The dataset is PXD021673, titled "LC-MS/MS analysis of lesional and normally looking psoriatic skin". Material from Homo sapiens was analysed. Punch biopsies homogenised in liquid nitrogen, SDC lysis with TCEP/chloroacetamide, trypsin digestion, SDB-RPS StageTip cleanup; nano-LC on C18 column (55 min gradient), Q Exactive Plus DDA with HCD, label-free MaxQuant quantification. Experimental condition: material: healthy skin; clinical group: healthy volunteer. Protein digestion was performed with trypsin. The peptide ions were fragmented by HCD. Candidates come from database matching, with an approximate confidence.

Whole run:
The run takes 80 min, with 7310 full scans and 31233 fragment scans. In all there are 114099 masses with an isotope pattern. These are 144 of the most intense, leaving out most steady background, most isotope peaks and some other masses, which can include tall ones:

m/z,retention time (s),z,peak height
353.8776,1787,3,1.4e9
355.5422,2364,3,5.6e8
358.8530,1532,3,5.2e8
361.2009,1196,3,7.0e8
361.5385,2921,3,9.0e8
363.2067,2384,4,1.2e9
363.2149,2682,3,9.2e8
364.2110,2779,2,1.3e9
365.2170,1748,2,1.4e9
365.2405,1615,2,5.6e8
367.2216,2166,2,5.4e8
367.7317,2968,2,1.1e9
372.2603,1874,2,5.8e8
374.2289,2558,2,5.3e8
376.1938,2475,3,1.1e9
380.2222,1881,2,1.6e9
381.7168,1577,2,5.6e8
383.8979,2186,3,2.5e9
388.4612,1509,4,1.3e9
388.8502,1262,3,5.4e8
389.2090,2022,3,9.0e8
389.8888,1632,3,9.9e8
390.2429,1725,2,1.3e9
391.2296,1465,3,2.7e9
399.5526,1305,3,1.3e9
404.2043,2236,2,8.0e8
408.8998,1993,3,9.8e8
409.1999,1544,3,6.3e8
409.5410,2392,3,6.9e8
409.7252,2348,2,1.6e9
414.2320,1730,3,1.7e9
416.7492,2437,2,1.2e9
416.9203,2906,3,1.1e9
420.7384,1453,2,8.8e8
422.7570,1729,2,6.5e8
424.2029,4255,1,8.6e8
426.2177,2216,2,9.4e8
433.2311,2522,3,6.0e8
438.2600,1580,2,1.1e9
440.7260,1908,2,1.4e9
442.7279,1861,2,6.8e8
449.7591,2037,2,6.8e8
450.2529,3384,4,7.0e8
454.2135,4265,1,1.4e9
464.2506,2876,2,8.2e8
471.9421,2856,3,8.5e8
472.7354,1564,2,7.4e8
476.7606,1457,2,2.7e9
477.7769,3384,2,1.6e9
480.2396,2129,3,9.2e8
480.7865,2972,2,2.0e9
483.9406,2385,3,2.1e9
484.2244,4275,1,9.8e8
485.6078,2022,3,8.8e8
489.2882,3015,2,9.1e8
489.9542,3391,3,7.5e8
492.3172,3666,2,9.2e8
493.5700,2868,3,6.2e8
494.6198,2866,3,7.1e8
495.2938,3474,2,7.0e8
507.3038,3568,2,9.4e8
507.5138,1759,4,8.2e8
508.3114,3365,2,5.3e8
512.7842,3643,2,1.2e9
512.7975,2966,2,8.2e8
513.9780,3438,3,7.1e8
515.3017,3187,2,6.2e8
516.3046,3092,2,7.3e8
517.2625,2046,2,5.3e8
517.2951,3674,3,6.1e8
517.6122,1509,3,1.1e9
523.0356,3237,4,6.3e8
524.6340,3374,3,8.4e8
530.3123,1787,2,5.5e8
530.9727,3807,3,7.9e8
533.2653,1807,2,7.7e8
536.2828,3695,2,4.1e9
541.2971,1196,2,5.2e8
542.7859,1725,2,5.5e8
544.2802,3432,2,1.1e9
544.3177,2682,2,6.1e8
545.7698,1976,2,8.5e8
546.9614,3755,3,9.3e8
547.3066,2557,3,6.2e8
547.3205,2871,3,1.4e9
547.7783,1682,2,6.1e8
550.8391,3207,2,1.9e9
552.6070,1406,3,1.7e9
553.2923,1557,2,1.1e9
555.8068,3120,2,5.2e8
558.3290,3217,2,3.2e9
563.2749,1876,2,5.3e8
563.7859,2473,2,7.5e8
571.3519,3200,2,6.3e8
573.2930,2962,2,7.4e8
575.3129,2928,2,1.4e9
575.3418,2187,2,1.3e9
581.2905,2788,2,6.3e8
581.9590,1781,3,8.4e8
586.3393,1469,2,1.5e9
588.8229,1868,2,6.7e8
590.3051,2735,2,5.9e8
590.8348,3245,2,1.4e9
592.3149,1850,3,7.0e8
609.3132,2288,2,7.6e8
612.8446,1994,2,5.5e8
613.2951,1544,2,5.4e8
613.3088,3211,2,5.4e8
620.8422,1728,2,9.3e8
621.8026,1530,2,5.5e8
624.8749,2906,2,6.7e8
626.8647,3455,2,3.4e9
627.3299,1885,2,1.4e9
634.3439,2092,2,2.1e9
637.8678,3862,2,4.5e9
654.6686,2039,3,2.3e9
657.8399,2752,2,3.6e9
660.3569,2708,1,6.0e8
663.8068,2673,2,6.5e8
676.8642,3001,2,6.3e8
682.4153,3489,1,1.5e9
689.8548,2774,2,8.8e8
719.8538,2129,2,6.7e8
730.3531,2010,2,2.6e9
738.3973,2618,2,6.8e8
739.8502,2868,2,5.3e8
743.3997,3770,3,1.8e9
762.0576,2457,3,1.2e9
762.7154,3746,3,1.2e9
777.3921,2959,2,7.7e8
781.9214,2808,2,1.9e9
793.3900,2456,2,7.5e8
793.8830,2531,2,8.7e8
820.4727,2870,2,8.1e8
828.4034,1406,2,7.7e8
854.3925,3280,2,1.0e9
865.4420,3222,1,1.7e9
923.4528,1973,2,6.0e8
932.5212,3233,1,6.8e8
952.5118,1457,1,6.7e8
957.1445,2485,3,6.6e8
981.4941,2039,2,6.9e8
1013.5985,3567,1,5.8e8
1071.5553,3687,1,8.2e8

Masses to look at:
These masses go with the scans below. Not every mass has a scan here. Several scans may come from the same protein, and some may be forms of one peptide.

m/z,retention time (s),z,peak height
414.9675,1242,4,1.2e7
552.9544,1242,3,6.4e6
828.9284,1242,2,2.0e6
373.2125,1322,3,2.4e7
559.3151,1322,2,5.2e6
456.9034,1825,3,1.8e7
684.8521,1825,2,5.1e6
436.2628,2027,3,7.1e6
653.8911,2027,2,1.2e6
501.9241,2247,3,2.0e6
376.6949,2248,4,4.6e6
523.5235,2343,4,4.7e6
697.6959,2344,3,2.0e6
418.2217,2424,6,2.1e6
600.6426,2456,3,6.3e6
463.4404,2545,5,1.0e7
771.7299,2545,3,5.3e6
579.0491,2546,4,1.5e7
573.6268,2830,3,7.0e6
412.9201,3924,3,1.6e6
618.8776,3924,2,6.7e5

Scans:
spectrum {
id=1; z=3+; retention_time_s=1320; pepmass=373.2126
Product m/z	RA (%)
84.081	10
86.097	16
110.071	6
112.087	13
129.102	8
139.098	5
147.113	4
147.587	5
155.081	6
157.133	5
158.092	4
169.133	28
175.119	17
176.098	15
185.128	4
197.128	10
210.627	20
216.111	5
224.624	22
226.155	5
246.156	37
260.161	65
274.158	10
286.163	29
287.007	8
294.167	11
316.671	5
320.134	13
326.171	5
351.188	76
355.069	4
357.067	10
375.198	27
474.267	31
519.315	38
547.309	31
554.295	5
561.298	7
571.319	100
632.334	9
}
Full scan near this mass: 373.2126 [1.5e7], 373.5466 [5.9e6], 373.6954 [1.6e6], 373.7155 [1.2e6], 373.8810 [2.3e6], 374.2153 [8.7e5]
Interpreted peaks:
175.119,y1+ +R
246.156,y2+ +A
375.198,y3+ +E
474.267,y4+ +V
571.319,y5+ +P
286.163,y5++
294.167,b2+ +RH
147.587,b2++
351.188,b3+ +G
176.098,b3++
224.624,b4++ +P
547.309,b5+ +V
274.158,b5++
158.092,y1-NH3+
554.295,y5-NH3+
216.111,b4-NH3++
519.315,a5+
155.081,int(GP)
169.133,int(PV-CO)
197.128,int(PV)
326.171,int(PVE)
110.071,imm. H
112.087,imm. R-NH3
Top hit: RHGPVPVEAR
Assignment confidence: near certain
Lower-ranked matches: nothing close
Protein: Tenascin-X (TNXB, P22105)

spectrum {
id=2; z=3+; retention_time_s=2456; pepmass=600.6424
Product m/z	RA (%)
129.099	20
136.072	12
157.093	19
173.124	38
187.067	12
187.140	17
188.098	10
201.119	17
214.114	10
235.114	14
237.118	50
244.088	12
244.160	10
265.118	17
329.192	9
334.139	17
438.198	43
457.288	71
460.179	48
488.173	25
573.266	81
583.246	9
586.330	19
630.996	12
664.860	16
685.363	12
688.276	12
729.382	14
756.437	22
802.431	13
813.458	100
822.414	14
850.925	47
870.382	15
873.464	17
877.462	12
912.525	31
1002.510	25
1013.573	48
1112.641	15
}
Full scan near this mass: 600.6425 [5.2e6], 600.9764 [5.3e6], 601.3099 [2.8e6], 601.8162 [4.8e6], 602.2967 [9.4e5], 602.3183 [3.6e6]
Interpreted peaks:
457.288,y4+
586.330,y5+ +E
756.437,y7+ +GL
813.458,y8+ +G
912.525,y9+ +V
1013.573,y10+ +T
1112.641,y11+ +V
664.860,y13++ +SE
729.382,y14++ +E
822.414,y16++ +GE
850.925,y17++ +G
688.276,b7+
870.382,b9-H2O+
Top hit: VGGEESEVTVGGLEPGRK
Assignment confidence: near certain
Lower-ranked matches: nothing close
Protein: Tenascin-X (TNXB, P22105)

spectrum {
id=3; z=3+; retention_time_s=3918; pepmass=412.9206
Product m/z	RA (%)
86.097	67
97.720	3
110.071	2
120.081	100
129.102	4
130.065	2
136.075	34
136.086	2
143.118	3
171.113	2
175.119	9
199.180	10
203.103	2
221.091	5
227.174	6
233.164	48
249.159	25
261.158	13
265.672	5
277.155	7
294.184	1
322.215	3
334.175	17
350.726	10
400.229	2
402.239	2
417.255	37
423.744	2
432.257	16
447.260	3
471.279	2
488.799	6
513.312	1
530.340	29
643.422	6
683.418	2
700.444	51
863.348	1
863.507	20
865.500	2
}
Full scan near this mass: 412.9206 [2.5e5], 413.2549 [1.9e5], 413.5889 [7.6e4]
Interpreted peaks:
175.119,y1+ +R
417.255,y4+ +GGK
530.340,y5+ +L
265.672,y5++
643.422,y6+ +L
322.215,y6++
700.444,y7+ +G
350.726,y7++
863.507,y8+ +Y
432.257,y8++
488.799,y9++ +L
261.158,b2+ +FL
400.229,y4-NH3+
513.312,y5-NH3+
683.418,y7-NH3+
423.744,y8-NH3++
233.164,a2+
143.118,int(GL-CO)
171.113,int(GL)
199.180,int(LL-CO)
221.091,int(YG)
227.174,int(LL)
249.159,int(LY-CO)
277.155,int(LY)
334.175,int(LYG)
447.260,int(LLYG)
86.097,imm. L/I
120.081,imm. F
136.075,imm. Y
Top hit: FLLYGLLGGKR
Assignment confidence: near certain
Lower-ranked matches: nothing close
Protein: Tenascin-X (TNXB, P22105)

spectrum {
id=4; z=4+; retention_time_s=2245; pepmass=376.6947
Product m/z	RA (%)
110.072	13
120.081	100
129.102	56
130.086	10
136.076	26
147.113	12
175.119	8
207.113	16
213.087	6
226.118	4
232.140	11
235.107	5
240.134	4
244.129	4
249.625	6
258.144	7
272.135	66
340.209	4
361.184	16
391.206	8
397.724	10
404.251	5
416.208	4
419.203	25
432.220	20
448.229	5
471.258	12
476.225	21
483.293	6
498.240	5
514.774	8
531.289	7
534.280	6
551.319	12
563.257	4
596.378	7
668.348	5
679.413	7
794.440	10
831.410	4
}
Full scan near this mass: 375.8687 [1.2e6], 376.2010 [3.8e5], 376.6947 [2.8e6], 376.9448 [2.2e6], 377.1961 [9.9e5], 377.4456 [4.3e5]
Interpreted peaks:
175.119,y1+ +R
232.140,y2+ +G
361.184,y3+ +E
498.240,y4+ +H
249.625,y4++
668.348,y6+ +GL
831.410,y7+ +Y
416.208,y7++
110.072,imm. H
136.076,imm. Y
Top hit: YKMHLYGLHEGR
Assignment confidence: near certain
Lower-ranked matches: nothing close
Protein: Tenascin-X (TNXB, P22105)

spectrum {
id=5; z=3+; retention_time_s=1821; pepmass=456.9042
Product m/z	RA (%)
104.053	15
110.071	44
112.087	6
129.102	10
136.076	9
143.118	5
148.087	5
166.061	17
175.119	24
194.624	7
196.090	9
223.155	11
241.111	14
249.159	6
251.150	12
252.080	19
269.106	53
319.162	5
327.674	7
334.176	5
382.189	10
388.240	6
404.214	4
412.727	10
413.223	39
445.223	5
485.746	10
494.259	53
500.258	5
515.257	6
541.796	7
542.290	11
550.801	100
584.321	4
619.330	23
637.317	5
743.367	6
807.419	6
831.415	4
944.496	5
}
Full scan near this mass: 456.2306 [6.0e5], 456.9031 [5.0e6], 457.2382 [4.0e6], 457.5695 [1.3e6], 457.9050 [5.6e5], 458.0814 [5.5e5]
Interpreted peaks:
175.119,y1+ +R
388.240,y3+ +GR
194.624,y3++
327.674,y5++ +HE
412.727,y7++ +GL
494.259,y8++ +Y
550.801,y9++ +L
619.330,y10++ +H
413.223,y10+++
269.106,b2+ +MH
382.189,b3+ +L
500.258,y4-NH3+
637.317,y5-NH3+
319.162,y5-NH3++
807.419,y7-NH3+
404.214,y7-NH3++
485.746,y8-NH3++
541.796,y9-H2O++
542.290,y9-NH3++
241.111,a2+
223.155,int(HL-CO)
251.150,int(HL)
334.176,int(LYG)
104.053,imm. M
110.071,imm. H
112.087,imm. R-NH3
136.076,imm. Y
Top hit: MHLYGLHEGRR
Assignment confidence: near certain
Lower-ranked matches: nothing close
Protein: Tenascin-X (TNXB, P22105)

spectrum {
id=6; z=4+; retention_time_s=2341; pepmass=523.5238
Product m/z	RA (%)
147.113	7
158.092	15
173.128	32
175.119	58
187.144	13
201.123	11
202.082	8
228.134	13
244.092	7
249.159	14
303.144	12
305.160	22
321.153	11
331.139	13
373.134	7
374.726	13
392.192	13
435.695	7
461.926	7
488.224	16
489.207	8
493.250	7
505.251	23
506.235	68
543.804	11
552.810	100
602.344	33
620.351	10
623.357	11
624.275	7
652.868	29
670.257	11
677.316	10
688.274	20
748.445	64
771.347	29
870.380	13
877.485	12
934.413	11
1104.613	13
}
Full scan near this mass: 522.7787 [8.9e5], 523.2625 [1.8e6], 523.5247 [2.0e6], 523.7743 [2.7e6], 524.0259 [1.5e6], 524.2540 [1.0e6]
Compared with scan 2, this peptide measures about 291.16 Da heavier. Shared peaks include that scan's b7+. Shifted by that mass: that scan's y4+ to 748.445 (y6+ here), y5+ to 877.485 (y7+ here), y8+ to 1104.613 (y10+ here).
Interpreted peaks:
147.113,y1+ +K
748.445,y6+
374.726,y6++
877.485,y7+ +E
1104.613,y10+ +GGL
552.810,y10++
602.344,y11++ +V
652.868,y12++ +T
688.274,b7+
543.804,y10-H2O++
870.380,b9-H2O+
173.128,int(VT-CO)
201.123,int(VT)
228.134,int(GGL)
244.092,int(GGE)
373.134,int(GGEE)
Top hit: VGGEESEVTVGGLEPGRKYK
Assignment confidence: very likely
Lower-ranked matches: nothing close
Protein: Tenascin-X (TNXB, P22105)

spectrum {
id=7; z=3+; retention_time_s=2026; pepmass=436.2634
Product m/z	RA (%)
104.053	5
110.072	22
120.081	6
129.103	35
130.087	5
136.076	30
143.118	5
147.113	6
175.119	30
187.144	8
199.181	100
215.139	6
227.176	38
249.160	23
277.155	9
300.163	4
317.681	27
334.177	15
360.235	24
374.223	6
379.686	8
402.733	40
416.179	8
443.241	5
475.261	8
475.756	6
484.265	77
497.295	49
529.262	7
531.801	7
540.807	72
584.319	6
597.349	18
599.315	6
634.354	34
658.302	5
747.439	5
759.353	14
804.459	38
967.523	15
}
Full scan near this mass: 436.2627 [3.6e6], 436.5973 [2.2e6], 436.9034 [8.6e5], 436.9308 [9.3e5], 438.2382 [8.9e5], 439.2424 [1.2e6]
Interpreted peaks:
175.119,y1+ +R
360.235,y3+ +GK
497.295,y4+ +H
634.354,y5+ +H
317.681,y5++
747.439,y6+ +L
374.223,y6++
804.459,y7+ +G
402.733,y7++
967.523,y8+ +Y
484.265,y8++
540.807,y9++ +L
597.349,y10++ +L
227.176,b2+ +LL
475.756,y8-NH3++
199.181,a2+
249.160,int(LY-CO)
277.155,int(LY)
334.177,int(LYG)
110.072,imm. H
136.076,imm. Y
Top hit: LLLYGLHHGKR
Assignment confidence: near certain
Lower-ranked matches: nothing close
Protein: Tenascin-X (TNXB, P22105)

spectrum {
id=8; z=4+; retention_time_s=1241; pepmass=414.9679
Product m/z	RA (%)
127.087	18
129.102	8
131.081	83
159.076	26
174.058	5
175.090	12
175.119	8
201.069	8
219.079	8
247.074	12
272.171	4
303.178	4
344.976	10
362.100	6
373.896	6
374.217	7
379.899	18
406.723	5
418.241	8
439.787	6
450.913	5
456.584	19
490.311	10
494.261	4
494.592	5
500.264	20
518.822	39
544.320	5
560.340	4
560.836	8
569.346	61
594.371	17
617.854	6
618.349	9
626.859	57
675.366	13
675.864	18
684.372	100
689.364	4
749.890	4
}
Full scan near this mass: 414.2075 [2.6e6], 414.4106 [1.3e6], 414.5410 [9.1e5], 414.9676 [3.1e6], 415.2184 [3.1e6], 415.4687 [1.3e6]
Interpreted peaks:
175.119,y1+ +R
272.171,y2+ +P
594.371,y5+ +PPK
439.787,y7++ +KR
490.311,y8++ +T
518.822,y9++ +G
569.346,y10++ +T
379.899,y10+++
626.859,y11++ +D
418.241,y11+++
684.372,y12++ +D
456.584,y12+++
749.890,y13++ +M
500.264,y13+++
159.076,b2+ +SA
560.340,y10-H2O++
560.836,y10-NH3++
617.854,y11-H2O++
618.349,y11-NH3++
675.366,y12-H2O++
675.864,y12-NH3++
131.081,a2+
219.079,int(MD-CO)
247.074,int(MD)
362.100,int(MDD)
Top hit: SAMDDTGTKRPPKPR
Assignment confidence: near certain
Lower-ranked matches: nothing close
Protein: Tenascin-X (TNXB, P22105)

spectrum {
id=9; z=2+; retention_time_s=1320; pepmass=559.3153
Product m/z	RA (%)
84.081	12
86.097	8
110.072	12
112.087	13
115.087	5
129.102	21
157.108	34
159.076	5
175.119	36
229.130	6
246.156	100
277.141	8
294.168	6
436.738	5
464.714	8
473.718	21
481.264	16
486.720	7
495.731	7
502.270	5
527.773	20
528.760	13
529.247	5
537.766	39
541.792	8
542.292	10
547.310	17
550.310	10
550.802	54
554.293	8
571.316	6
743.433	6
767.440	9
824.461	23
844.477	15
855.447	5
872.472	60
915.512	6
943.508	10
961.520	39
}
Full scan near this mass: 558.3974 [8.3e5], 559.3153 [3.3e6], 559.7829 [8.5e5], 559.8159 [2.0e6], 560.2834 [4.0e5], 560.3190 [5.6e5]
The same neutral mass as scan 1, in a different charge state and at about the same time. Shared peaks include that scan's b2+, b5+, y1+, y2+ and y5+.
Interpreted peaks:
175.119,y1+ +R
246.156,y2+ +A
571.316,y5+ +PVE
767.440,y7+ +PV
824.461,y8+ +G
961.520,y9+ +H
481.264,y9++
294.168,b2+ +RH
547.310,b5+ +GPV
743.433,b7+ +PV
872.472,b8+ +E
436.738,b8++
943.508,b9+ +A
157.108,y1-H2O+
229.130,y2-NH3+
554.293,y5-NH3+
277.141,b2-NH3+
855.447,b8-NH3+
844.477,a8+
915.512,a9+
550.310,precursor-H2O++
550.802,precursor-NH3++
110.072,imm. H
112.087,imm. R-NH3
Top hit: RHGPVPVEAR
Assignment confidence: near certain
Lower-ranked matches: nothing close
Protein: Tenascin-X (TNXB, P22105)

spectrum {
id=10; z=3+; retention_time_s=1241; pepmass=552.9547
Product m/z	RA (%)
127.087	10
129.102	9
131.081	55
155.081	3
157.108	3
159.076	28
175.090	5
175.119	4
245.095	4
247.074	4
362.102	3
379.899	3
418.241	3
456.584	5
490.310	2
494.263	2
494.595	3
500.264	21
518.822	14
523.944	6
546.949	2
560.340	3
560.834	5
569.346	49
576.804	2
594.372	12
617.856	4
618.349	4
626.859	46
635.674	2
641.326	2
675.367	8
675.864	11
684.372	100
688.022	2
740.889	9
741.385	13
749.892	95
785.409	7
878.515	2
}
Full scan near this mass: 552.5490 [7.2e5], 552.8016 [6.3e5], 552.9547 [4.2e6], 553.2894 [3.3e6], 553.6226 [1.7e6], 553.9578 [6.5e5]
Same neutral mass as scan 8, in a different charge state and at about the same time. Shared peaks include that scan's y8++, y9++, y10++, y11++, y12++, y12+++, y13++ and y13+++.
Interpreted peaks:
175.119,y1+ +R
594.372,y5+
490.310,y8++ +TKR
518.822,y9++ +G
569.346,y10++ +T
626.859,y11++ +D
684.372,y12++ +D
456.584,y12+++
749.892,y13++ +M
500.264,y13+++
785.409,y14++ +A
523.944,y14+++
159.076,b2+ +SA
157.108,y1-H2O+
560.340,y10-H2O++
560.834,y10-NH3++
617.856,y11-H2O++
618.349,y11-NH3++
675.367,y12-H2O++
675.864,y12-NH3++
740.889,y13-H2O++
741.385,y13-NH3++
131.081,a2+
546.949,precursor-H2O+++
247.074,int(MD)
362.102,int(MDD)
Top hit: SAMDDTGTKRPPKPR
Assignment confidence: near certain
Lower-ranked matches: nothing close
Protein: Tenascin-X (TNXB, P22105)

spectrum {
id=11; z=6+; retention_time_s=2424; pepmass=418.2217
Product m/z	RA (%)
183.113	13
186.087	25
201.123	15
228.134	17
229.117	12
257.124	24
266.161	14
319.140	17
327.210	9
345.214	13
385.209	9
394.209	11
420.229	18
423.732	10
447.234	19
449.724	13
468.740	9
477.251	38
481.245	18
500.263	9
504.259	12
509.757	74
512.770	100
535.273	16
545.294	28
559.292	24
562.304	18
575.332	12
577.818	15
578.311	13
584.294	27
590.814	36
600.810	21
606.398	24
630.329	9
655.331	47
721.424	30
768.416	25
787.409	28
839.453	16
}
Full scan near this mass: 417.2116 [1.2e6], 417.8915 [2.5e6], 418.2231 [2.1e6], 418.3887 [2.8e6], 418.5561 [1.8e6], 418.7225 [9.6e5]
Interpreted peaks:
575.332,y4+
787.409,y6+ +PD
394.209,y6++
327.210,b3+ +AVR
423.732,b8++
481.245,b9++ +D
509.757,b10++ +G
559.292,b11++ +V
385.209,y6-H2O++
449.724,y7-H2O++
535.273,y9-NH3++
600.810,b12-H2O++
Top hit: AVRVPGHEDGVTISGLEPDHKYK
Assignment confidence: very likely
Lower-ranked matches: nothing close
Protein: Tenascin-X (TNXB, P22105)

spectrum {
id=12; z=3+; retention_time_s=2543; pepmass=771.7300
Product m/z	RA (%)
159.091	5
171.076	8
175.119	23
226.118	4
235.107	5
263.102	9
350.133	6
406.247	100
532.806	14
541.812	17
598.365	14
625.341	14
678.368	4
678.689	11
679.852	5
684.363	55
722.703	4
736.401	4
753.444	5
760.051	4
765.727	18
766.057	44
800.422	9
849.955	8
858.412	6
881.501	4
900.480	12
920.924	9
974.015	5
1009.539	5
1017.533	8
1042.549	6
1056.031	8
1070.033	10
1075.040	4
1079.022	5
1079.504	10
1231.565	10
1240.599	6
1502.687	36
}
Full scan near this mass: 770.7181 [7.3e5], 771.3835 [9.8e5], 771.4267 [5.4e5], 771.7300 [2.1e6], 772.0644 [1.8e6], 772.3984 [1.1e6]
Interpreted peaks:
175.119,y1+ +R
598.365,y5+
406.247,y7++ +GR
541.812,y9++ +RD
684.363,y17+++
722.703,y18+++ +D
263.102,b2+ +FD
350.133,b3+ +S
1231.565,b10+
1502.687,b12+ +RD
858.412,b14++ +GR
1070.033,b18++
532.806,y9-H2O++
800.422,y13-NH3++
849.955,y14-NH3++
900.480,y15-NH3++
974.015,y16-NH3++
1017.533,y17-NH3++
1075.040,y18-NH3++
235.107,a2+
765.727,precursor-H2O+++
766.057,precursor-NH3+++
226.118,int(PQ)
Top hit: FDSFTVQYKDRDGRPQVVR
Assignment confidence: very likely
Lower-ranked matches: nothing close
Protein: Tenascin-X (TNXB, P22105)

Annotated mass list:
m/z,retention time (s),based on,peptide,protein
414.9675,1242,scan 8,SAMDDTGTKRPPKPR,TNXB
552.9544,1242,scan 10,SAMDDTGTKRPPKPR,TNXB
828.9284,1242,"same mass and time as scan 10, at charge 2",SAMDDTGTKRPPKPR,TNXB
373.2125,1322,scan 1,RHGPVPVEAR,TNXB
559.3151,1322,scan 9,RHGPVPVEAR,TNXB
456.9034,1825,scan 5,MHLYGLHEGRR,TNXB
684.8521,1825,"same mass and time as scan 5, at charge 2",MHLYGLHEGRR,TNXB
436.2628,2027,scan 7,LLLYGLHHGKR,TNXB
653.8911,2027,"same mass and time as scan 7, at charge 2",LLLYGLHHGKR,TNXB
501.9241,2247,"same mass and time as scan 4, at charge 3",YKMHLYGLHEGR,TNXB
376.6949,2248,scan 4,YKMHLYGLHEGR,TNXB
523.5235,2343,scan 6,VGGEESEVTVGGLEPGRKYK,TNXB
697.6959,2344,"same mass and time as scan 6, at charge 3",VGGEESEVTVGGLEPGRKYK,TNXB
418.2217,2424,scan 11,AVRVPGHEDGVTISGLEPDHKYK,TNXB
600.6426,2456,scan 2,VGGEESEVTVGGLEPGRK,TNXB
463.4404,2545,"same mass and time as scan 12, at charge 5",FDSFTVQYKDRDGRPQVVR,TNXB
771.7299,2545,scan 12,FDSFTVQYKDRDGRPQVVR,TNXB
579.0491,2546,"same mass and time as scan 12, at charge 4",FDSFTVQYKDRDGRPQVVR,TNXB
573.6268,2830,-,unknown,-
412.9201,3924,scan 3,FLLYGLLGGKR,TNXB
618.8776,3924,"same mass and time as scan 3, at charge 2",FLLYGLLGGKR,TNXB

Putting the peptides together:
- Scans 1, 2, 3, 4, 5, 6, 7, 8, 9, 10, 11 and 12: 10 peptides of Tenascin-X (TNXB, P22105). These scans cover residues 1763-1777, 1842-1852, 2122-2171, 2237-2259, 3338-3347 and 3515-3525 of its 4244 residues.